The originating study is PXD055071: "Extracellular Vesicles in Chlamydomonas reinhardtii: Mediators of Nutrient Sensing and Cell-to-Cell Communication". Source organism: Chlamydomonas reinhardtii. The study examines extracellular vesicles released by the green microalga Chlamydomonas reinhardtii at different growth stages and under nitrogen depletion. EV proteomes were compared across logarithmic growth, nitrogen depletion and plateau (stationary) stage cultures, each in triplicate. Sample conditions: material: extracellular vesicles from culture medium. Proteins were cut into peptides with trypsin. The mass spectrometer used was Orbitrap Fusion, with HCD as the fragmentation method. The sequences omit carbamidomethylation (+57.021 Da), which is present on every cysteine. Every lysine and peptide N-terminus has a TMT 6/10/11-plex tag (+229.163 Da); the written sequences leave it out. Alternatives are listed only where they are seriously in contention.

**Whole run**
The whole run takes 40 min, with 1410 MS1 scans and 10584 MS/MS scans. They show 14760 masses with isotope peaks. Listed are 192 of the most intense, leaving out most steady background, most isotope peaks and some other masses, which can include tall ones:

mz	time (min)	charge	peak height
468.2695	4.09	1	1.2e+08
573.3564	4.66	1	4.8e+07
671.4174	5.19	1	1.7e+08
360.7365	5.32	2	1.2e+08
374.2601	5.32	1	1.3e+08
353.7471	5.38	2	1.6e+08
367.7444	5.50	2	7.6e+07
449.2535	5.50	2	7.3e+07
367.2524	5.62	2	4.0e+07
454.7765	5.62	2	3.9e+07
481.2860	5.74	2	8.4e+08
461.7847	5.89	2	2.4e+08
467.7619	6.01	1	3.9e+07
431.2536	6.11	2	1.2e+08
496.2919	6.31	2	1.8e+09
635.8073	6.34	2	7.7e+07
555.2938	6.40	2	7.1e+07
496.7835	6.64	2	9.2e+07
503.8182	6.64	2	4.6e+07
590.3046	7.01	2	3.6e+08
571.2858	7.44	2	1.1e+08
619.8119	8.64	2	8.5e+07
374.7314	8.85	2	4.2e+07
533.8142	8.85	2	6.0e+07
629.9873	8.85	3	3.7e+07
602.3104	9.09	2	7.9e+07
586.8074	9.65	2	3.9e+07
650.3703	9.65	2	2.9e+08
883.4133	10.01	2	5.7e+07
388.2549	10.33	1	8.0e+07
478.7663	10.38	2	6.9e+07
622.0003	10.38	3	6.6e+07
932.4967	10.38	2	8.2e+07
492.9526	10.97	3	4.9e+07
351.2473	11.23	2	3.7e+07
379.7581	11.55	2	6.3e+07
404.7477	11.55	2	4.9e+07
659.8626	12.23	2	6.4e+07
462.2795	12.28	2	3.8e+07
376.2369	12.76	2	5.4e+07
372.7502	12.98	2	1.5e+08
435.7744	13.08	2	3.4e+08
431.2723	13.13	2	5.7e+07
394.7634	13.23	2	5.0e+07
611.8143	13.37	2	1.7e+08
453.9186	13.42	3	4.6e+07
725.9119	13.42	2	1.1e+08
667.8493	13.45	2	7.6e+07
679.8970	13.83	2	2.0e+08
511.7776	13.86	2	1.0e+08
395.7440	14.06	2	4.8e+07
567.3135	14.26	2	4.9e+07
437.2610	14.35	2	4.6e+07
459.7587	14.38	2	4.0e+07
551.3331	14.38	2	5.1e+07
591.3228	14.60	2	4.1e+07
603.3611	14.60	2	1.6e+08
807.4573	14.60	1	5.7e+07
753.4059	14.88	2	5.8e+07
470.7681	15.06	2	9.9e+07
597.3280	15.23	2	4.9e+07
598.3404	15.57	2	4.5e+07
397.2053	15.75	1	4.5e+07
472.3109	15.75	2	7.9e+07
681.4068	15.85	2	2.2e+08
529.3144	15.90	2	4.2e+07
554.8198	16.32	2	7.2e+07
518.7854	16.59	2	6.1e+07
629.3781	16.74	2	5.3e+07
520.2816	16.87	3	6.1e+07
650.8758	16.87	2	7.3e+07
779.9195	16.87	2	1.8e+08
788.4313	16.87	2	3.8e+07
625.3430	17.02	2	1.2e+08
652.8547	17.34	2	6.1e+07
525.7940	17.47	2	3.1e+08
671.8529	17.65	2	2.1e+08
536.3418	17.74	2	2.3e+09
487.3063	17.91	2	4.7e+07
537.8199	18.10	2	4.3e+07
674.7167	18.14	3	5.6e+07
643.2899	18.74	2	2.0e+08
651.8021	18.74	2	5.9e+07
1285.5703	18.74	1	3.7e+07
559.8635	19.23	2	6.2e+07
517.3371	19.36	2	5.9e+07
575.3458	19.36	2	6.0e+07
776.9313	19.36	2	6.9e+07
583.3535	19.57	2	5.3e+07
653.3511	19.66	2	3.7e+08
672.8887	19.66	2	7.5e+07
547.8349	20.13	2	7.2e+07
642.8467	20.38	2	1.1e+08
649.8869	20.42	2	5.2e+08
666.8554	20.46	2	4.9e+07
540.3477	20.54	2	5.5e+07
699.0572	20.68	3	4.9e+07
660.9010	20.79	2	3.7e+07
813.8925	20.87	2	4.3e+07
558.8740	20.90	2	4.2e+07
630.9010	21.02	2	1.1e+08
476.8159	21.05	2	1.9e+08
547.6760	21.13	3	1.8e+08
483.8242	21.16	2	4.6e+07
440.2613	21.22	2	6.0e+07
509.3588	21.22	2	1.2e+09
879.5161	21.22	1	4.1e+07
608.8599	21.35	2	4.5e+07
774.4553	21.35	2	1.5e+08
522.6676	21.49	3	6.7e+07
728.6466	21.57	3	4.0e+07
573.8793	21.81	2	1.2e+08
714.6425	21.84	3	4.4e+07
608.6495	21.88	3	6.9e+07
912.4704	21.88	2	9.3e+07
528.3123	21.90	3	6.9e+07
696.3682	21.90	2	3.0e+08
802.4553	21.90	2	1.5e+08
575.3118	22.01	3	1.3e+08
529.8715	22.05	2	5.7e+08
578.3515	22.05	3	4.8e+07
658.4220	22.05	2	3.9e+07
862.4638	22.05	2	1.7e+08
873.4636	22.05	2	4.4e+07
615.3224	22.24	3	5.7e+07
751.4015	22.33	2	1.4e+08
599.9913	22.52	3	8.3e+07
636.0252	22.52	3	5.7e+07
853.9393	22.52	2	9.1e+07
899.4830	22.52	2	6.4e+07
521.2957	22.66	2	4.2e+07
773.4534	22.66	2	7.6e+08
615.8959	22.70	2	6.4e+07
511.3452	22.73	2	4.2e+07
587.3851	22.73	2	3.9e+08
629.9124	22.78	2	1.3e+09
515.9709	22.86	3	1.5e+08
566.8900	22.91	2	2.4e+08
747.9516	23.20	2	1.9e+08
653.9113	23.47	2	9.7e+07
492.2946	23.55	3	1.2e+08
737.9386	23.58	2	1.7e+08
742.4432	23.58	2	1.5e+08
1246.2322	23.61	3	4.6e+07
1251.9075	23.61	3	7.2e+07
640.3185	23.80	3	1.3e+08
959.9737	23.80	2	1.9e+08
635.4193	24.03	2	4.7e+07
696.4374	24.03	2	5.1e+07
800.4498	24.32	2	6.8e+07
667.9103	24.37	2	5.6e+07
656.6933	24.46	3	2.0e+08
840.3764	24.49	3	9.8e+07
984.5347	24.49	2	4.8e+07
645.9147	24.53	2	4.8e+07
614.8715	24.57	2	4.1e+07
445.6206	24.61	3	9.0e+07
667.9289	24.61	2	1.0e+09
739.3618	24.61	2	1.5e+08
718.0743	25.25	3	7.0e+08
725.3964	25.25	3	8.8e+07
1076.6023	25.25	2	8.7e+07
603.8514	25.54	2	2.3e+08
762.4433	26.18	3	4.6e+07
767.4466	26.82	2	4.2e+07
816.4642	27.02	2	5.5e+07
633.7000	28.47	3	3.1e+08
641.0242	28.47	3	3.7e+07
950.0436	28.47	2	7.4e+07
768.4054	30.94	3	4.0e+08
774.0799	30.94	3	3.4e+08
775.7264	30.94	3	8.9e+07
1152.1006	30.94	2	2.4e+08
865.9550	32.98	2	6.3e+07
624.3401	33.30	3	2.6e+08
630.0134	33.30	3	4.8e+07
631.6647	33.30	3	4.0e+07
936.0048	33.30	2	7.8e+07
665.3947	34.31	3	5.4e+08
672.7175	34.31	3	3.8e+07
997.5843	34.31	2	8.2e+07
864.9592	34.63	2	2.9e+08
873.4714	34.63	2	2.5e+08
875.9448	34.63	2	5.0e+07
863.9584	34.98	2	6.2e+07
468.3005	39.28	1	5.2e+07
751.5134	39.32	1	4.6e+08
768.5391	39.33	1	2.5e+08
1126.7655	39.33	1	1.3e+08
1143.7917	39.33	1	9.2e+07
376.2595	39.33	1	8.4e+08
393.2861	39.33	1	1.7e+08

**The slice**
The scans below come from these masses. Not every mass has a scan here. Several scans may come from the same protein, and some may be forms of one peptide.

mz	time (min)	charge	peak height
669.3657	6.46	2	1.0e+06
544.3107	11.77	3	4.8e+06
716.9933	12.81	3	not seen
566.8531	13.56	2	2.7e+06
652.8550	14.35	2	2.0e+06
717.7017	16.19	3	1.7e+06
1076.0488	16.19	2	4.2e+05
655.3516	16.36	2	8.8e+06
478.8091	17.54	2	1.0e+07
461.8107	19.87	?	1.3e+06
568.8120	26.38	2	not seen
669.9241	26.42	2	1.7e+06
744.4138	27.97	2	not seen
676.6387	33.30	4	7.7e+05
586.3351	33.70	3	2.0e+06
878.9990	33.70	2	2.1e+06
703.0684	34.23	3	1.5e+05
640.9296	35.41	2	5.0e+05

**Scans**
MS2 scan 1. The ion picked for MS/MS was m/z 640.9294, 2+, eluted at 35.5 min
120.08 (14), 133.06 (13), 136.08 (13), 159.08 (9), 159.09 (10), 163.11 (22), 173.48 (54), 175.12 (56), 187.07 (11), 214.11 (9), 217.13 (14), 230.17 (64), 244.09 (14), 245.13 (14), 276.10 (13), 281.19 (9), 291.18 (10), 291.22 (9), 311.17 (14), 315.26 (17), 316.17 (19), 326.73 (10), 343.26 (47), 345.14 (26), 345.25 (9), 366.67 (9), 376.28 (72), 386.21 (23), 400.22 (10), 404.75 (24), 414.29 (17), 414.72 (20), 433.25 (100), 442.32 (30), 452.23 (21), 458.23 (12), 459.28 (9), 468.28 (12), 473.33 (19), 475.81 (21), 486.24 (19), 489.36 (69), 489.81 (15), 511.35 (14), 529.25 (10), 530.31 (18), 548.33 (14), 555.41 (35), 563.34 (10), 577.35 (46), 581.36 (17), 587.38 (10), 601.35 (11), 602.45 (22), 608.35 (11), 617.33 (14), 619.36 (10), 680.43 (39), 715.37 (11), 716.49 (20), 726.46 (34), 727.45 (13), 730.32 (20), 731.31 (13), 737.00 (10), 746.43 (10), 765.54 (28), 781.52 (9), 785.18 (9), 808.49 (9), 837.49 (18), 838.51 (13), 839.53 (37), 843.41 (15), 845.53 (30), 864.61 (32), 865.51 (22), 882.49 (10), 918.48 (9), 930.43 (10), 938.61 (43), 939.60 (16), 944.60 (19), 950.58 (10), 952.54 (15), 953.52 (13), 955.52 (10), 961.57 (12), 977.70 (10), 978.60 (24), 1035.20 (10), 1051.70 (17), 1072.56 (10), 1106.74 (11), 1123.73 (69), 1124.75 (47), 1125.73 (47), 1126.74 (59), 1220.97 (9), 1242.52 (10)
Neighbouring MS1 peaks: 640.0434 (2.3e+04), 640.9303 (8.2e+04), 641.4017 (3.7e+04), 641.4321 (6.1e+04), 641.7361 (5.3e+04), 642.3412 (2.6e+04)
Match: LVLPLVLER
Estimated probability: 99%
Other possibilities: none
Protein: Proteasome activator Blm10 mid region domain-containing protein (CHLRE_14g628702v5, A0A2K3CYI3)
Peak labels:
- y1, 175.12
- cleaved tag, 230.17
- a1, 315.26
- b1, 343.26
- y3-NH3, 400.22
- b2, 442.32
- b3, 555.41
- y6, 726.46
- b5, 765.54
- y7, 839.53
- b6, 864.61
- y8, 938.61
- b7, 977.70
- b8, 1106.74
Apparently also in the isolation window: HTLVQGLVENLLK (3+), giving y1 376.28, y2 489.36, b3 581.36, y3 602.45, b4 680.43, y4 716.49, b5 808.49, y5 845.53, b6 865.51, y6 944.60, b7 978.60

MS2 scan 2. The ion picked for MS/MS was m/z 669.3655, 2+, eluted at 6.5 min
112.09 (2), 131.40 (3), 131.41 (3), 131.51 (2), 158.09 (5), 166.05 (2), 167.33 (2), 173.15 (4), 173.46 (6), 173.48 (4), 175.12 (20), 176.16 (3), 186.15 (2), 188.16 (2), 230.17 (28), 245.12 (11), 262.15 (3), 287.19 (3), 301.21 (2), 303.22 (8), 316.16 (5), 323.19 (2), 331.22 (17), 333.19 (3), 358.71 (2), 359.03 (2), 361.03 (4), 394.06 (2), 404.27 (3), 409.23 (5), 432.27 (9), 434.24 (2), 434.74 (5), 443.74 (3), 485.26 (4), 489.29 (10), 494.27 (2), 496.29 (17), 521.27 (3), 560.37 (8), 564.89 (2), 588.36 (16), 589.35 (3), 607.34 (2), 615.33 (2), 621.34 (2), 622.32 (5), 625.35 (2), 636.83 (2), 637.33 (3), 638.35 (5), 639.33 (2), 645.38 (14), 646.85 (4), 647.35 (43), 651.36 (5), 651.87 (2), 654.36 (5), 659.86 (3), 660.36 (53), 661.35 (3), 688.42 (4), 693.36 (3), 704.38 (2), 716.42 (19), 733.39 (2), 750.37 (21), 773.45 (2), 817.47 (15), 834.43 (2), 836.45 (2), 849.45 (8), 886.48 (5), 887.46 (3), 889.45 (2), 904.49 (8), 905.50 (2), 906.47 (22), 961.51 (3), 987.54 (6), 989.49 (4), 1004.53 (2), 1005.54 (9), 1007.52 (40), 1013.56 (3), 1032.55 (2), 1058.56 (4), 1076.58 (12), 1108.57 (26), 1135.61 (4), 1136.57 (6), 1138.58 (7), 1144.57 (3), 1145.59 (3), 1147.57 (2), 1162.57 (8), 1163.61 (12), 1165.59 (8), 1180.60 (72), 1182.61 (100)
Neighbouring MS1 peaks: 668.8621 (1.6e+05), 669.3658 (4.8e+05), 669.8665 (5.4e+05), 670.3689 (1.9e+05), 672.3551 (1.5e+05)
Match: TTGVGATSTASR
Estimated probability: 99%
Other possibilities: none
Protein: Uncharacterized protein (CHLRE_16g677702v5, A0A2K3CUK2)
Peak labels:
- Imm-R-NH3, 112.09
- y1-NH3, 158.09
- y1, 175.12
- cleaved tag, 230.17
- y2-NH3, 245.12
- y2, 262.15
- a1, 303.22
- y3-NH3, 316.16
- b1, 331.22
- y3, 333.19
- a2, 404.27
- b2, 432.27
- y4, 434.24
- b3, 489.29
- y5, 521.27
- a4, 560.37
- b4, 588.36
- y6, 622.32
- b5, 645.38
- precursor-H2O 2+, 660.36
- a6, 688.42
- y7, 693.36
- b6, 716.42
- y8, 750.37
- b7, 817.47
- y9, 849.45
- b8-H2O, 886.48
- y10-NH3, 889.45
- b8, 904.49
- y10, 906.47
- b9-H2O, 987.54
- y11-H2O, 989.49
- b9, 1005.54
- y11, 1007.52
- b10-H2O, 1058.56
- b10, 1076.58
- b11-H2O, 1145.59
- b11, 1163.61

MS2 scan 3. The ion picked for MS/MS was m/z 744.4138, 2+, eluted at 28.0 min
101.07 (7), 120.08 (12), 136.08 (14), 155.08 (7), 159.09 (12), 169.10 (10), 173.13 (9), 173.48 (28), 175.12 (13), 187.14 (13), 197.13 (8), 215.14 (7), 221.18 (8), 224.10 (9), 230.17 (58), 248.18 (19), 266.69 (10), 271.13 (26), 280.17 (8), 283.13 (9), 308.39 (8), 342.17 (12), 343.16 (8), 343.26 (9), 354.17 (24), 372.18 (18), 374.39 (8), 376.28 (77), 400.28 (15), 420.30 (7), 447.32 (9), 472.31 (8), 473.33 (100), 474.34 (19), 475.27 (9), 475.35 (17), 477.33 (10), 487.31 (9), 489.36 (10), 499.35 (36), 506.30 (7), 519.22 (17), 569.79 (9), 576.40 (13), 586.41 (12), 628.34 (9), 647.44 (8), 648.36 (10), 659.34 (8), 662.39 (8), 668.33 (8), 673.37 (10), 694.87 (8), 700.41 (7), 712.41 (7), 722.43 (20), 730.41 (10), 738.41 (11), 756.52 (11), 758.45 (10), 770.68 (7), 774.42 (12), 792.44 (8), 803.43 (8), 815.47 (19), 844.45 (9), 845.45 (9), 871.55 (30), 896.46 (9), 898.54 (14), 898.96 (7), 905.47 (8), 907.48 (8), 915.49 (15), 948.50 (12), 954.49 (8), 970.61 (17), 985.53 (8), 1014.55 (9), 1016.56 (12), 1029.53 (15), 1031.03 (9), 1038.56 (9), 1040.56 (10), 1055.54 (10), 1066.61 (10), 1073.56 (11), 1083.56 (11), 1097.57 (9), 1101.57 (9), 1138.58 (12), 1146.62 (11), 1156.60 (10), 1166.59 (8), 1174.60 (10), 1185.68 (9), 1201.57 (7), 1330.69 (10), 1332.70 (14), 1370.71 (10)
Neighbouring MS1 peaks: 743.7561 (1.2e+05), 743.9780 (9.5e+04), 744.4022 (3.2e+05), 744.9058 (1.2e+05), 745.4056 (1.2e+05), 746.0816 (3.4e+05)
Match: unknown

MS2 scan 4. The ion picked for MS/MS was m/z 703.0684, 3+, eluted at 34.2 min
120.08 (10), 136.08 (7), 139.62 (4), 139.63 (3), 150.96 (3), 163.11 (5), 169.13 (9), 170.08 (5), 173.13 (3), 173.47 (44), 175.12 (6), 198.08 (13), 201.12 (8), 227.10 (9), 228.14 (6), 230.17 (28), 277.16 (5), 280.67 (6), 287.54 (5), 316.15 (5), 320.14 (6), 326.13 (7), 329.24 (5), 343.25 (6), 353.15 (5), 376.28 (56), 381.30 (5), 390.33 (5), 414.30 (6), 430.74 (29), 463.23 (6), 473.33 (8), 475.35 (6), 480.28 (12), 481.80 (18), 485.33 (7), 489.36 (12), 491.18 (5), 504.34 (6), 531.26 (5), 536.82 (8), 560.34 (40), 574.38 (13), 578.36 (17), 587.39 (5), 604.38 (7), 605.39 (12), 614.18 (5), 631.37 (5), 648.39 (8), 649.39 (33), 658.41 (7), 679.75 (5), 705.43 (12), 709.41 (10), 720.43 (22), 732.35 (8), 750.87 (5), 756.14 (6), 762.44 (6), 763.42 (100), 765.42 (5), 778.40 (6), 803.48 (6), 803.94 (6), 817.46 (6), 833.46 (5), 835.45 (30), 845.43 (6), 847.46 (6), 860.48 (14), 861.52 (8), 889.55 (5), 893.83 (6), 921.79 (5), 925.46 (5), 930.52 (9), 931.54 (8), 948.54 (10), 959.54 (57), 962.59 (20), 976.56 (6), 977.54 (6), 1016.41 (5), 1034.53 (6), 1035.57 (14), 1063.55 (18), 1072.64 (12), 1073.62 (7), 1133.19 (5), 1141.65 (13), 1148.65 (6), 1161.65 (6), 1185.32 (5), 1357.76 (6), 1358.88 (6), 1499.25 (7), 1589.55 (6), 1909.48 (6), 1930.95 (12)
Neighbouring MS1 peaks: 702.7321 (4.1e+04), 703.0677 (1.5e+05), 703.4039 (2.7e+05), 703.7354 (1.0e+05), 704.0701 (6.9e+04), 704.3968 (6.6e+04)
Match: VVGYDPVLSLDAAW(ox)K
Estimated probability: 90%
Other possibilities: none
Protein: Phosphoglycerate dehydrogenase (CHLRE_07g344550v5, A0A2K3DKU5)
Peak labels:
- Imm-Y, 136.08
- cleaved tag, 230.17
- int(SLD), 316.15
- b1, 329.24
- y1, 376.28
- b3, 485.33
- y2-H2O, 560.34
- y2, 578.36
- b4, 648.39
- y3, 649.39
- y4, 720.43
- b5, 763.42
- y5-H2O, 817.46
- y5, 835.45
- b6, 860.48
- y6-H2O, 930.52
- a7, 931.54
- y6, 948.54
- b7, 959.54
- y7, 1035.57
- b8, 1072.64
- b9-H2O, 1141.65
- y8, 1148.65

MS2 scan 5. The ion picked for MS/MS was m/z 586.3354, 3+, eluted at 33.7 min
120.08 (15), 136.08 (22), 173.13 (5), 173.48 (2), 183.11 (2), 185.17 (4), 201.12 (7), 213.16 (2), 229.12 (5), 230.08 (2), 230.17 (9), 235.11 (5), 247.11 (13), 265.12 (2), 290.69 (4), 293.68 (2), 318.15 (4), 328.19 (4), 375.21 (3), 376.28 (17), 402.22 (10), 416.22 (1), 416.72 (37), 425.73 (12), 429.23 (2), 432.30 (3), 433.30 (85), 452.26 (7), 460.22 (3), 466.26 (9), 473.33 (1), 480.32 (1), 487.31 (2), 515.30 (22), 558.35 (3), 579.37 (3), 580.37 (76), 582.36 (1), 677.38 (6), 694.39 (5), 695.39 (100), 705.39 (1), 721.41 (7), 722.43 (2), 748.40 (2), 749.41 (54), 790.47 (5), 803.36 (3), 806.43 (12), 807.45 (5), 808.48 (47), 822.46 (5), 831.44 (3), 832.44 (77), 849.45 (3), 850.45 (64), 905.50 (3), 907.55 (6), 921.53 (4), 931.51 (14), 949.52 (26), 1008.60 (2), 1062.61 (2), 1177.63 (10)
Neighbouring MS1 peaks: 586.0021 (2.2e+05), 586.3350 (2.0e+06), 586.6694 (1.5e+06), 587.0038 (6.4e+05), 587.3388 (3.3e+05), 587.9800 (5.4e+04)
Match: GDIAYTVLDFGK
Estimated probability: 99%
Other possibilities: none
Protein: a variant or close relative of Phosphoglycerate dehydrogenase (CHLRE_07g344550v5, A0A2K3DKU5)
Peak labels:
- Imm-F, 120.08
- Imm-Y, 136.08
- int(TV-CO), 173.13
- int(TV-H2O), 183.11
- int(VL-CO), 185.17
- int(TV), 201.12
- int(VL), 213.16
- int(DI), 229.12
- cleaved tag, 230.17
- int(AY), 235.11
- int(YT-H2O), 247.11
- int(YT), 265.12
- y3 2+, 290.69
- int(VLD), 328.19
- y1, 376.28
- b2, 402.22
- int(TVLD), 429.23
- y2, 433.30
- a3, 487.31
- b3, 515.30
- y3, 580.37
- y4-H2O, 677.38
- y4, 695.39
- a5, 721.41
- b5, 749.41
- y5-H2O, 790.47
- y5, 808.48
- a6, 822.46
- b6-H2O, 832.44
- b6, 850.45
- y6, 907.55
- a7, 921.53
- b7-H2O, 931.51
- b7, 949.52
- y7, 1008.60
- b8, 1062.61
- b9, 1177.63

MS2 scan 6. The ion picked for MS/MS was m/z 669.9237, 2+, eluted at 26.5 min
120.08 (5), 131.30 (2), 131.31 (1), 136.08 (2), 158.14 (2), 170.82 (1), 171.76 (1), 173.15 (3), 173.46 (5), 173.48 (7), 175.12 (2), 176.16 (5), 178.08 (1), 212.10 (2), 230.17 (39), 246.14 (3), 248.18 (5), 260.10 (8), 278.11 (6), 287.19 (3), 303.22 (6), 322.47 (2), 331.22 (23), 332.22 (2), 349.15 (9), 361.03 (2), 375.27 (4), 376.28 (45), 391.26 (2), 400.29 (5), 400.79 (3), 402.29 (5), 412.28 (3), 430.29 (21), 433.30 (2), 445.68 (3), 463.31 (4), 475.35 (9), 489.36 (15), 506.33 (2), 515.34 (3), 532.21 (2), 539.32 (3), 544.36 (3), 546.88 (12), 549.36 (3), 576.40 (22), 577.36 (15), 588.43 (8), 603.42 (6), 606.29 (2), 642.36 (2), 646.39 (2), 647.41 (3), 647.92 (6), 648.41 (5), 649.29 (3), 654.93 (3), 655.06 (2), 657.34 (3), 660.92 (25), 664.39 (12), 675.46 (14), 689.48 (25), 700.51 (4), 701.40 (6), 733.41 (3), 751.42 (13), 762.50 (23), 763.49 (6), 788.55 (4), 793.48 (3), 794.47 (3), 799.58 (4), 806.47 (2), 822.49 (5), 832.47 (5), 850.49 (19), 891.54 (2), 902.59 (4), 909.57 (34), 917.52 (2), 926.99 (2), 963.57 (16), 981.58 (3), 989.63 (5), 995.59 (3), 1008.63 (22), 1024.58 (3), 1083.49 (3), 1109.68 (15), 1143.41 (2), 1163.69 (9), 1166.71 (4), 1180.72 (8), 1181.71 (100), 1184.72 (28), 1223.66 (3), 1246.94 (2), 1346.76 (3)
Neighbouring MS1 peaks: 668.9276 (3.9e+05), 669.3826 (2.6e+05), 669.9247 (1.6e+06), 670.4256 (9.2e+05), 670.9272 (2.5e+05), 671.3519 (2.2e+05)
Match: TVFSSVIK
Estimated probability: 99%
Other possibilities: none
Protein: Uncharacterized protein (CHLRE_08g365692v5, A0A2K3DGU2)
Peak labels:
- Imm-F, 120.08
- cleaved tag, 230.17
- a1, 303.22
- b1, 331.22
- y1, 376.28
- a2, 402.29
- b2-H2O, 412.28
- b2, 430.29
- y2, 489.36
- a3, 549.36
- b3, 577.36
- y3, 588.43
- precursor-H2O 2+, 660.92
- b4, 664.39
- y4, 675.46
- b5-H2O, 733.41
- b5, 751.42
- y5, 762.50
- b6, 850.49
- y6, 909.57
- b7, 963.57
- y7, 1008.63

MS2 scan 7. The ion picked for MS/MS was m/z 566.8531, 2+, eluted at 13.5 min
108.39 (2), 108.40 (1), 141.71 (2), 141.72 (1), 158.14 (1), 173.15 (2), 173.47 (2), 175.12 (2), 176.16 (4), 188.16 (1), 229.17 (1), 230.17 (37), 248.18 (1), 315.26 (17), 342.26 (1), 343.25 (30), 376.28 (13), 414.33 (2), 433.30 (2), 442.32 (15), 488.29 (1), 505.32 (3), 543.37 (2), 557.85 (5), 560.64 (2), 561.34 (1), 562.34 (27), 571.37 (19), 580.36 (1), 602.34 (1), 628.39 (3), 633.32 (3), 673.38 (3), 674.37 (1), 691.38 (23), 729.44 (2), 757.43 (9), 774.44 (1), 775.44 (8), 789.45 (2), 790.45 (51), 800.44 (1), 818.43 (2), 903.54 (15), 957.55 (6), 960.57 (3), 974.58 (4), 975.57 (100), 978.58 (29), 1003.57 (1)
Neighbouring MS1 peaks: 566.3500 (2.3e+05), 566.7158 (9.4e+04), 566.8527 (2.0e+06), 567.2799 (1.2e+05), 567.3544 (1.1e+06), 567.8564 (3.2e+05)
Match: unassigned

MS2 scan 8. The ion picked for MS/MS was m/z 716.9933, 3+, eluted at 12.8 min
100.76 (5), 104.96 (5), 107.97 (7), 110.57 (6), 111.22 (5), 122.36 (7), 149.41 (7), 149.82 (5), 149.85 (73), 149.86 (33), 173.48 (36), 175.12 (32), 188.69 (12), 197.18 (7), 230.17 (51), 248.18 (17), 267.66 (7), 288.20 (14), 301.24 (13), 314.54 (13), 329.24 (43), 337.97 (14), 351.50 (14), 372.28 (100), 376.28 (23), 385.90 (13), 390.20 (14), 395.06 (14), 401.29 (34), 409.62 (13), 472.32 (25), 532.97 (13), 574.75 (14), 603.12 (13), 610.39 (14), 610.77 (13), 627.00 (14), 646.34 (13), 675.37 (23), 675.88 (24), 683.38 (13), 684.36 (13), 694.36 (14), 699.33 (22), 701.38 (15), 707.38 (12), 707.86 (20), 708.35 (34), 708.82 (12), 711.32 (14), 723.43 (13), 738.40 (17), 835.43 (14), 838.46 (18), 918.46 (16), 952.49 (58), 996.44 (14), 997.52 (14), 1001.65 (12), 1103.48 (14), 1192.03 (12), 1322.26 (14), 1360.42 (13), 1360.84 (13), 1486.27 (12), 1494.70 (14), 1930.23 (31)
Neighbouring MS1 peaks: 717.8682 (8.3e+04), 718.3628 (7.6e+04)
Match: unassigned

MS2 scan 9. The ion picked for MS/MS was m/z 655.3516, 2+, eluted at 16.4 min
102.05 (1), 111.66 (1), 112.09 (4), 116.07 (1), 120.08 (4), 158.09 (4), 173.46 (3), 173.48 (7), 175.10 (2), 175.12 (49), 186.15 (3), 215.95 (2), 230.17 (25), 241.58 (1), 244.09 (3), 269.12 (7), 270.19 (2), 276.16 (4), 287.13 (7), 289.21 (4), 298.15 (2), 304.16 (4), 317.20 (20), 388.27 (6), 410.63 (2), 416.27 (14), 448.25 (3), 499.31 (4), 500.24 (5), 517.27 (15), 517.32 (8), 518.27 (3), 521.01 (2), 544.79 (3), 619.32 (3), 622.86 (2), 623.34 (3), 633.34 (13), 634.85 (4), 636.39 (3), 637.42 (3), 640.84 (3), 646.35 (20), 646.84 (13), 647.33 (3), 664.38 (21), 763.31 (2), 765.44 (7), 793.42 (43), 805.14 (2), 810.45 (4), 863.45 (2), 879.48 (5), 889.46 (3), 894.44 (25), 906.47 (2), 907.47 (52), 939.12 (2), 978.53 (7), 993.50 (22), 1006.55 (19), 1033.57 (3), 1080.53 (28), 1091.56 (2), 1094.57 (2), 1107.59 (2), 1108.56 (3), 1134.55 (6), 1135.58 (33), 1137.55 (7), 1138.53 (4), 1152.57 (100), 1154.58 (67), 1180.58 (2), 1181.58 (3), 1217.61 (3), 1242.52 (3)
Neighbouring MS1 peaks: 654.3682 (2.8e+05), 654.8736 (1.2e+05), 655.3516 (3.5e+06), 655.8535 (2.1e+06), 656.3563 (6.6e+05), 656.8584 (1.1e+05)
Match: SVTFENVER
Estimated probability: 99%
Other possibilities: none
Protein: Ras-related protein YPTC6 (YPTC6, Q39572)
Peak labels:
- Imm-E, 102.05
- Imm-R-NH3, 112.09
- Imm-F, 120.08
- y1-NH3, 158.09
- y1, 175.12
- cleaved tag, 230.17
- int(EN), 244.09
- y2-NH3, 287.13
- a1, 289.21
- y2, 304.16
- b1, 317.20
- a2, 388.27
- b2, 416.27
- b3-H2O, 499.31
- y4-NH3, 500.24
- y4, 517.27
- b3, 517.32
- a4, 636.39
- precursor-H2O 2+, 646.35
- precursor-NH3 2+, 646.84
- b4, 664.38
- a5, 765.44
- b5, 793.42
- a6, 879.48
- b6-H2O, 889.46
- y7, 894.44
- b6, 907.47
- y8, 993.50
- b7, 1006.55
- a8, 1107.59
- b8, 1135.58

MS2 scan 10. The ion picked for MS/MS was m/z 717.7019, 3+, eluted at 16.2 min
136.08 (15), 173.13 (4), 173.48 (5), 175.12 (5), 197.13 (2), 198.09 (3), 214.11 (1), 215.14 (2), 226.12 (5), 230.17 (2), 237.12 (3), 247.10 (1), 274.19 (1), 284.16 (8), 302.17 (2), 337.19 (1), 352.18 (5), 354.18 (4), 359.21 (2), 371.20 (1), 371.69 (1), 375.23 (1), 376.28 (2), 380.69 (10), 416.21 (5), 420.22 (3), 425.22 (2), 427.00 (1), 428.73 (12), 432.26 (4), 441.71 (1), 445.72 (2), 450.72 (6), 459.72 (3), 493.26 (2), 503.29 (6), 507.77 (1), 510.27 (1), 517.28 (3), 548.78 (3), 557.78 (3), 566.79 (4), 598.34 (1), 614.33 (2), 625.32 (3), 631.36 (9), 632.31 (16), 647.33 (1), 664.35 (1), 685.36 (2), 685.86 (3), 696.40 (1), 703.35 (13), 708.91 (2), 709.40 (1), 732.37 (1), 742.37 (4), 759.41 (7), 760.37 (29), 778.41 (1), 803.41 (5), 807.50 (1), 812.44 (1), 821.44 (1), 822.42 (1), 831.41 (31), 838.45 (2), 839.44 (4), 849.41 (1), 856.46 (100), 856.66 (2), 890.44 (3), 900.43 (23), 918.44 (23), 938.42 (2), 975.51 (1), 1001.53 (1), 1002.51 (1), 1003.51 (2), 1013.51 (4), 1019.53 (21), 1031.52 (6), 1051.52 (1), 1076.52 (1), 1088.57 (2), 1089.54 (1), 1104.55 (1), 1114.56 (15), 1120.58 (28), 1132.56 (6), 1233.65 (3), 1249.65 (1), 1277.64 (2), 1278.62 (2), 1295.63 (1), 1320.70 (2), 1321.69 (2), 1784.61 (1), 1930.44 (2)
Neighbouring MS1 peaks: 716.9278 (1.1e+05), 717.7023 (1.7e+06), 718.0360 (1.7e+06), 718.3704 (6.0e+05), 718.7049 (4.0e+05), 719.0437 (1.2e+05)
Match: ESADAGASLTYPQQAGTVR
Estimated probability: 99%
Other possibilities: none
Protein: Eukaryotic translation initiation factor 5A (CHLRE_02g097400v5, A8I297)
Peak labels:
- Imm-Y, 136.08
- y1, 175.12
- int(LT-H2O), 197.13
- int(LT), 215.14
- int(PQ), 226.12
- cleaved tag, 230.17
- y2, 274.19
- int(SLT-H2O), 284.16
- int(SLT), 302.17
- int(PQQ), 354.18
- b1, 359.21
- y7-H2O 2+, 371.20
- y7-NH3 2+, 371.69
- y3, 375.23
- y8-NH3 2+, 420.22
- int(PQQA), 425.22
- y8 2+, 428.73
- y4, 432.26
- y5, 503.29
- y9 2+, 510.27
- b3, 517.28
- y6-NH3, 614.33
- y6, 631.36
- b4, 632.31
- b5, 703.35
- a6, 732.37
- b6-H2O, 742.37
- y7, 759.41
- b6, 760.37
- a7, 803.41
- b7, 831.41
- y8-H2O, 838.45
- y8-NH3, 839.44
- y8, 856.46
- a8, 890.44
- b8-H2O, 900.43
- b8, 918.44
- y9-NH3, 1002.51
- y9-NH3 M+1, 1003.51
- b9-H2O, 1013.51
- y9, 1019.53
- b9, 1031.52
- b10-H2O, 1114.56
- y10, 1120.58
- b10, 1132.56
- y11, 1233.65
- b11-H2O, 1277.64
- b11, 1295.63
- y12, 1320.70

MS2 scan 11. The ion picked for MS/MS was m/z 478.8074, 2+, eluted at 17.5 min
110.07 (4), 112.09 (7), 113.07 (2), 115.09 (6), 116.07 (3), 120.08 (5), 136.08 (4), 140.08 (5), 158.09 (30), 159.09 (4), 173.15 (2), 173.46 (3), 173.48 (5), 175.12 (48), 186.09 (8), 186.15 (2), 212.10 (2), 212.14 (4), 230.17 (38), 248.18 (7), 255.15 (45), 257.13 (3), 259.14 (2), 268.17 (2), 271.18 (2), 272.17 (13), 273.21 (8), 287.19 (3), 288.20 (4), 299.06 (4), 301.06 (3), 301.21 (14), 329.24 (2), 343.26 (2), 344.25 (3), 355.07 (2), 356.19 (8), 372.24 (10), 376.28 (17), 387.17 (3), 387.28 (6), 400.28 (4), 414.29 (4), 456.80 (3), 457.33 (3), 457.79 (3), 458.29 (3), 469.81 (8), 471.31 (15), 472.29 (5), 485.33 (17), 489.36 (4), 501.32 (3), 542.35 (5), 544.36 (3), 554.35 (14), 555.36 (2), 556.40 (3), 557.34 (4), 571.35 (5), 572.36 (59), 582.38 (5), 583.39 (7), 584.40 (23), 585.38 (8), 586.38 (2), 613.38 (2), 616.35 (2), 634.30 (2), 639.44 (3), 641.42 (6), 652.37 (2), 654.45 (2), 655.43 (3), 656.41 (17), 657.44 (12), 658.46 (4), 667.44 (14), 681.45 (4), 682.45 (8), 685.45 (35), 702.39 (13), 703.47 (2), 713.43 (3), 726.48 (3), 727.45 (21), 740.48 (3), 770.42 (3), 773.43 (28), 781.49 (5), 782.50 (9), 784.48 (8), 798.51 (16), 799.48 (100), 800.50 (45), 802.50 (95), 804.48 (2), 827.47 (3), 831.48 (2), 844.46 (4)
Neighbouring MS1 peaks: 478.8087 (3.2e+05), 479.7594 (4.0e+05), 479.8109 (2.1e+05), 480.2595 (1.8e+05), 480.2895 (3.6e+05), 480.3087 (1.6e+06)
Match: AALSLPR
Estimated probability: 98%
Other possibilities: none
Protein: Peptidase M43 pregnancy-associated plasma-A domain-containing protein (CHLRE_01g051300v5, A0A2K3E848)
Peak labels:
- Imm-R-NH3, 112.09
- y1-NH3, 158.09
- y1, 175.12
- cleaved tag, 230.17
- y2-NH3, 255.15
- y2, 272.17
- a1, 273.21
- b1, 301.21
- a2, 344.25
- b2, 372.24
- a3, 457.33
- precursor-H2O 2+, 469.81
- y4, 472.29
- b3, 485.33
- b4-H2O, 554.35
- b4, 572.36
- y6, 656.41
- b5-H2O, 667.44
- b5, 685.45
- b6, 782.50

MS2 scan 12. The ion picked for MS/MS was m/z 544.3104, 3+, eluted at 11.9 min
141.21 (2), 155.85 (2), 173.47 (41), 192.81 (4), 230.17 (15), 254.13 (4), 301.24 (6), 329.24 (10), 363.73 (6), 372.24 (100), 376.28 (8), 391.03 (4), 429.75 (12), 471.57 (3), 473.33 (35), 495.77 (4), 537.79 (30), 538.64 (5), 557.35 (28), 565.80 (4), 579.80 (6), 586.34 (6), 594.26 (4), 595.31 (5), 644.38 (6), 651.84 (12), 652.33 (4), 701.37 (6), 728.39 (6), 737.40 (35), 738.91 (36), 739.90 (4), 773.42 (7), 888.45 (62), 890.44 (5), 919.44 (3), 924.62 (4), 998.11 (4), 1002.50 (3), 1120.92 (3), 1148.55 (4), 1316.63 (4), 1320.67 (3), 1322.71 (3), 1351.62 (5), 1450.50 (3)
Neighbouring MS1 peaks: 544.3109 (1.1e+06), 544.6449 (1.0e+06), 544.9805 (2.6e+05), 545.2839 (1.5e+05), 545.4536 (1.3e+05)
Match: VLDSEDNRPK
Estimated probability: 99%
Other possibilities: none
Protein: Ras-related protein YPTC6 (YPTC6, Q39572)
Peak labels:
- cleaved tag, 230.17
- a1, 301.24
- b1, 329.24
- y4-NH3 2+, 363.73
- y4 2+, 372.24
- y1, 376.28
- y5 2+, 429.75
- y2, 473.33
- y7 2+, 537.79
- precursor-NH3 3+, 538.64
- b3, 557.35
- b8 2+, 579.80
- y8 2+, 595.31
- b4, 644.38
- y9 2+, 651.84
- b5, 773.42
- b6, 888.45
- b7, 1002.50

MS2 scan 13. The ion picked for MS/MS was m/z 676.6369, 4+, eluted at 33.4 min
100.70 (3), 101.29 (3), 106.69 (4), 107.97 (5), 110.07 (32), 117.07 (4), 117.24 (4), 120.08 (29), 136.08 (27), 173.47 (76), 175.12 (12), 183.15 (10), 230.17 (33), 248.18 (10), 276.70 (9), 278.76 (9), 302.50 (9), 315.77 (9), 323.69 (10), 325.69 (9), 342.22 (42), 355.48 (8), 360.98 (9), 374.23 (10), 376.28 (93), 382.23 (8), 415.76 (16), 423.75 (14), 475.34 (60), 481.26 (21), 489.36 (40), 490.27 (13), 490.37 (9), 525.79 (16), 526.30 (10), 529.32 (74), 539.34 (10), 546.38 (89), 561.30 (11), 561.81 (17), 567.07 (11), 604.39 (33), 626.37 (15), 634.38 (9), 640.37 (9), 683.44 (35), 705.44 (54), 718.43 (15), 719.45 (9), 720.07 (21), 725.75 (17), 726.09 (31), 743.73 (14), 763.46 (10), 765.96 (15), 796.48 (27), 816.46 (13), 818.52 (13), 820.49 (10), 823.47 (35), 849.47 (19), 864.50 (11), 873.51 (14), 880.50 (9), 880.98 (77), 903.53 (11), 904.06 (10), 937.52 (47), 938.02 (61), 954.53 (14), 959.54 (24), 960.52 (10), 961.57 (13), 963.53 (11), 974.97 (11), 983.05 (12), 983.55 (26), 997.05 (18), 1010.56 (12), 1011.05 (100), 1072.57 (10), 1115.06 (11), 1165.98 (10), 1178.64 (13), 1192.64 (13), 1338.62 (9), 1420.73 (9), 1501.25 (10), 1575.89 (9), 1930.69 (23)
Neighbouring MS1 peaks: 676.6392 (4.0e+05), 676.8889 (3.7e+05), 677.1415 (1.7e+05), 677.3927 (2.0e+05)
Match: LADPLGYVDKDDLFHAVK
Estimated probability: 99%
Other possibilities: none
Protein: Uncharacterized protein (CHLRE_08g365692v5, A0A2K3DGU2)
Peak labels:
- Imm-H, 110.07
- Imm-F, 120.08
- Imm-Y, 136.08
- cleaved tag, 230.17
- y4 2+, 342.22
- y1, 376.28
- y5 2+, 415.76
- y2, 475.34
- b3, 529.32
- y3, 546.38
- b4, 626.37
- y4, 683.44
- b15 3+, 720.07
- y15 3+, 725.75
- b16 3+, 743.73
- b10 2+, 765.96
- b6, 796.48
- b11 2+, 823.47
- y11-NH3 2+, 864.50
- b12 2+, 880.98
- b13 2+, 937.52
- b13 2+ M+1, 938.02
- y12 2+, 954.53
- b7, 959.54
- y13 2+, 983.05
- y13 2+ M+1, 983.55
- b14 2+, 1011.05

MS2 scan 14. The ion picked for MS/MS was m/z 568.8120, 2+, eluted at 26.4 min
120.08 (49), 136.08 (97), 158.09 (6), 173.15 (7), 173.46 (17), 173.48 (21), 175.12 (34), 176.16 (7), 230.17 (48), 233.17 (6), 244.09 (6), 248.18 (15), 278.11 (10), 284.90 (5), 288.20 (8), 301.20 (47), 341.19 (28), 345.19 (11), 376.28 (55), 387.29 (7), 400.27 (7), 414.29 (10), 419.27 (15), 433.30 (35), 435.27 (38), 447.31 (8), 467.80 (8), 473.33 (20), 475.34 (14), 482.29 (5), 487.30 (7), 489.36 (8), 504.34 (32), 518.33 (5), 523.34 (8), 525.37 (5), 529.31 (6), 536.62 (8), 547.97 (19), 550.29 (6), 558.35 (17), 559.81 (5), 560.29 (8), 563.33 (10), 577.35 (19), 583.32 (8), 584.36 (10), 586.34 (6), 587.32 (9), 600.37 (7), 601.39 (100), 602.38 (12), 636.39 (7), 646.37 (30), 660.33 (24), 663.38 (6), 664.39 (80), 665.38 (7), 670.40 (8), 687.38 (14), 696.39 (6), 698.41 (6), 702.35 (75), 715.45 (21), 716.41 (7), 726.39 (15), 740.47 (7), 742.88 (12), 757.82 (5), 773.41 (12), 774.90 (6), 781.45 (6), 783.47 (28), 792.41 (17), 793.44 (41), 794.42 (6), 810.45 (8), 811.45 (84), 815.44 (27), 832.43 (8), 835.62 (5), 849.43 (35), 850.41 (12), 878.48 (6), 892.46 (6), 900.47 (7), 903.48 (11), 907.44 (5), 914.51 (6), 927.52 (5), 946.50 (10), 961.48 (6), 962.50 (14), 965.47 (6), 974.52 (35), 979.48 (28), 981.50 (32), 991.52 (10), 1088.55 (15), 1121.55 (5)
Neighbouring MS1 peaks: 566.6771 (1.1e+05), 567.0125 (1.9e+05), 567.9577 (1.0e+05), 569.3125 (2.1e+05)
Match: DLEDFIR
Estimated probability: 90%
Other possibilities: none
Protein: PGG domain-containing protein (CHLRE_12g543500v5, A8IY23)
Peak labels:
- Imm-F, 120.08
- y1-NH3, 158.09
- y1, 175.12
- cleaved tag, 230.17
- y2, 288.20
- b1, 345.19
- y3, 435.27
- y4, 550.29
- precursor-H2O 2+, 559.81
- precursor-NH3 2+, 560.29
- b3, 587.32
- b4, 702.35
- y6, 792.41
- b5, 849.43
- b6, 962.50

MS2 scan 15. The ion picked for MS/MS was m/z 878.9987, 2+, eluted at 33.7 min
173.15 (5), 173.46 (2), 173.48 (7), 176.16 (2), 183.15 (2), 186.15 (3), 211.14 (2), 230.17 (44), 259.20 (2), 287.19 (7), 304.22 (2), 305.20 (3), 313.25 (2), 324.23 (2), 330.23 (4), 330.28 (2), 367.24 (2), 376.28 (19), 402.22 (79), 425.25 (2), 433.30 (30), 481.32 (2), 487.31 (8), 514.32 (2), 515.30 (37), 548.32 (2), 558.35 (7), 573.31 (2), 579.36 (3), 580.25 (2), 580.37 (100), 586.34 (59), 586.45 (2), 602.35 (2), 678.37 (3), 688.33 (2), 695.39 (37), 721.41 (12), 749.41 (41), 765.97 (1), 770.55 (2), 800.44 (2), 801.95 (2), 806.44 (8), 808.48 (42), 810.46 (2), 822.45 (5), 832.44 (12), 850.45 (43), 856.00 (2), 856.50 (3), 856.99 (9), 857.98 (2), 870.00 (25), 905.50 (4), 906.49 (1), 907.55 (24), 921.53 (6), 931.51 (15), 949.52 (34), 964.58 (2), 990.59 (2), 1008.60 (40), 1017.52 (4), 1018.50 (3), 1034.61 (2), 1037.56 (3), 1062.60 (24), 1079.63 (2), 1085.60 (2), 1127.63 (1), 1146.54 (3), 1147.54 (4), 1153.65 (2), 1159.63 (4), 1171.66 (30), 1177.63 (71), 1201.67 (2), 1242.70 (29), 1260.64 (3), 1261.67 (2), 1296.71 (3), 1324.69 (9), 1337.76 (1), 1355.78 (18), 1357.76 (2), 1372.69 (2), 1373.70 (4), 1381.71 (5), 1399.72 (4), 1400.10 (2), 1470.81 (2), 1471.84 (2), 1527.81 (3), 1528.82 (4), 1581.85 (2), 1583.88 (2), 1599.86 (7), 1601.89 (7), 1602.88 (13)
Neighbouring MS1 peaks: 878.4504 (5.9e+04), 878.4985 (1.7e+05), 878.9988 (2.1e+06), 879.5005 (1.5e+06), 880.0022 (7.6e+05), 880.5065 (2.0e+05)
Same neutral mass as scan 5, in a different charge state and at about the same time. Recurring here: that scan's b9, y1, y2, y3, y4, y5, y6 and y7.
Match: GDIAYTVLDFGK
Estimated probability: 99%
Other possibilities: none
Protein: a variant or close relative of Phosphoglycerate dehydrogenase (CHLRE_07g344550v5, A0A2K3DKU5)
Peak labels:
- cleaved tag, 230.17
- a1, 259.20
- b1, 287.19
- y1, 376.28
- b2, 402.22
- y2, 433.30
- a3, 487.31
- b3, 515.30
- a4, 558.35
- y3, 580.37
- b4, 586.34
- y4-NH3, 678.37
- y4, 695.39
- a5, 721.41
- b5, 749.41
- y5, 808.48
- b6-H2O, 832.44
- b6, 850.45
- precursor-H2O 2+, 870.00
- y6, 907.55
- a7, 921.53
- b7-H2O, 931.51
- b7, 949.52
- y7-H2O, 990.59
- y7, 1008.60
- a8, 1034.61
- b8, 1062.60
- y8-H2O, 1153.65
- b9-H2O, 1159.63
- y8, 1171.66
- b9, 1177.63
- y9, 1242.70
- a10, 1296.71
- b10, 1324.69
- y10-H2O, 1337.76
- y10, 1355.78
- b11, 1381.71
- y11, 1470.81

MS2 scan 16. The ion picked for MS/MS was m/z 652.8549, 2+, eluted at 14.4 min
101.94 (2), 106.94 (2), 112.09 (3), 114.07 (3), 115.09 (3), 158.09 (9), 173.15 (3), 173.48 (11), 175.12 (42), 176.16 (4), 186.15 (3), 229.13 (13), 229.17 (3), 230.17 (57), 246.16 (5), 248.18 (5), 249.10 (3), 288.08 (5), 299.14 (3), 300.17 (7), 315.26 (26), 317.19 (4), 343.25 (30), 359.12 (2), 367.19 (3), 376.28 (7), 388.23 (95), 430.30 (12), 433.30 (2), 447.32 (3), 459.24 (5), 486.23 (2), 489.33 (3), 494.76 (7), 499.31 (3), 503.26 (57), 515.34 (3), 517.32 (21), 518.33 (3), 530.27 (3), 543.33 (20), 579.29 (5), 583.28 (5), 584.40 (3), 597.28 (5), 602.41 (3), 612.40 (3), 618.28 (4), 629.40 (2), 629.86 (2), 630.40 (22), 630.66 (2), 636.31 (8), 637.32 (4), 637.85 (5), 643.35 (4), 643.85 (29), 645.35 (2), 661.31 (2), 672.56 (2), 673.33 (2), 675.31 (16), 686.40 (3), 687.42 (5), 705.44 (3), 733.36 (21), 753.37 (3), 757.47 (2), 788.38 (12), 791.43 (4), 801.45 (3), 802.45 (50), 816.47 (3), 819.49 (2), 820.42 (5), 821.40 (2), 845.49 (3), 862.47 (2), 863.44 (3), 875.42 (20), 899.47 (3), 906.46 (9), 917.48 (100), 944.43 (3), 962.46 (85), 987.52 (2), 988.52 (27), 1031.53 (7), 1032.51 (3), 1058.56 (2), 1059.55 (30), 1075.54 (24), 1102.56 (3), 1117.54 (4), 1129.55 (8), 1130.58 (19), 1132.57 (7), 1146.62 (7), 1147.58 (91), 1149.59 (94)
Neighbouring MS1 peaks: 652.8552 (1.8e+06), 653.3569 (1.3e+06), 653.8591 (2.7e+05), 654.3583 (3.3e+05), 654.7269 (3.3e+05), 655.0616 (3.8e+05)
Match: ISSIGDDAAAR
Estimated probability: 99%
Other possibilities: none
Protein: Uncharacterized protein (CHLRE_16g677702v5, A0A2K3CUK2)
Peak labels:
- Imm-R-NH3, 112.09
- y1-NH3, 158.09
- y1, 175.12
- y2-NH3, 229.13
- cleaved tag, 230.17
- y2, 246.16
- int(GDD), 288.08
- y3-NH3, 300.17
- a1, 315.26
- y3, 317.19
- b1, 343.25
- int(GDDA), 359.12
- y4, 388.23
- y5-NH3, 486.23
- a3, 489.33
- b3-H2O, 499.31
- y5, 503.26
- b3, 517.32
- a4, 602.41
- y6, 618.28
- b4, 630.40
- precursor-H2O 2+, 643.85
- y7, 675.31
- b5, 687.42
- y8, 788.38
- b6, 802.45
- y9, 875.42
- b7-H2O, 899.47
- b7, 917.48
- y10, 962.46
- b8, 988.52
- b9, 1059.55
- b10, 1130.58

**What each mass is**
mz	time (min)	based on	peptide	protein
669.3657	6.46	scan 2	TTGVGATSTASR	Uncharacterized protein (A0A2K3CUK2)
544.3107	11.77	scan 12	VLDSEDNRPK	YPTC6
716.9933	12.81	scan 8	no label	-
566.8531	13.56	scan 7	no label	-
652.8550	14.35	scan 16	ISSIGDDAAAR	Uncharacterized protein (A0A2K3CUK2)
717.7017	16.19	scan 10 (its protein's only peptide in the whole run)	ESADAGASLTYPQQAGTVR	Eukaryotic translation initiation factor 5A (A8I297) (rests on one peptide)
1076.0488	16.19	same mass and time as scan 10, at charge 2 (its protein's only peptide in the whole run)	ESADAGASLTYPQQAGTVR	Eukaryotic translation initiation factor 5A (A8I297) (rests on one peptide)
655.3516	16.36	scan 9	SVTFENVER	YPTC6
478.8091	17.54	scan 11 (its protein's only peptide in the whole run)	AALSLPR	Peptidase M43 pregnancy-associated plasma-A domain-containing protein (A0A2K3E848) (rests on one peptide)
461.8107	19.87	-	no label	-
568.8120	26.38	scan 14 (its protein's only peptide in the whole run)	DLEDFIR	PGG domain-containing protein (A8IY23) (rests on one peptide)
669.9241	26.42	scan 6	TVFSSVIK	Uncharacterized protein (A0A2K3DGU2)
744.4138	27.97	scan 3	no label	-
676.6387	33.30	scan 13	LADPLGYVDKDDLFHAVK	Uncharacterized protein (A0A2K3DGU2)
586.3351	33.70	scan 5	GDIAYTVLDFGK	a variant or close relative of Phosphoglycerate dehydrogenase (A0A2K3DKU5)
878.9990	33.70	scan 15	GDIAYTVLDFGK	a variant or close relative of Phosphoglycerate dehydrogenase (A0A2K3DKU5)
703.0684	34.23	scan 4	VVGYDPVLSLDAAW(ox)K	Phosphoglycerate dehydrogenase (A0A2K3DKU5)
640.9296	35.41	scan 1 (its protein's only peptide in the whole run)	LVLPLVLER	Proteasome activator Blm10 mid region domain-containing protein (A0A2K3CYI3) (rests on one peptide)

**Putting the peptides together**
- Scans 2 and 16: 2 peptides of Uncharacterized protein (CHLRE_16g677702v5, A0A2K3CUK2). These scans cover residues 526-536 and 658-669 of its 883 residues.
- Scans 4, 5 and 15: 2 peptides of Phosphoglycerate dehydrogenase (CHLRE_07g344550v5, A0A2K3DKU5) or of its close relatives.
- Scans 6 and 13: 2 peptides of Uncharacterized protein (CHLRE_08g365692v5, A0A2K3DGU2). These scans cover residues 151-158 and 314-331 of its 490 residues.
- Scans 9 and 12: 2 peptides of Ras-related protein YPTC6 (YPTC6, Q39572). These scans cover residues 97-105 and 181-190 of its 216 residues.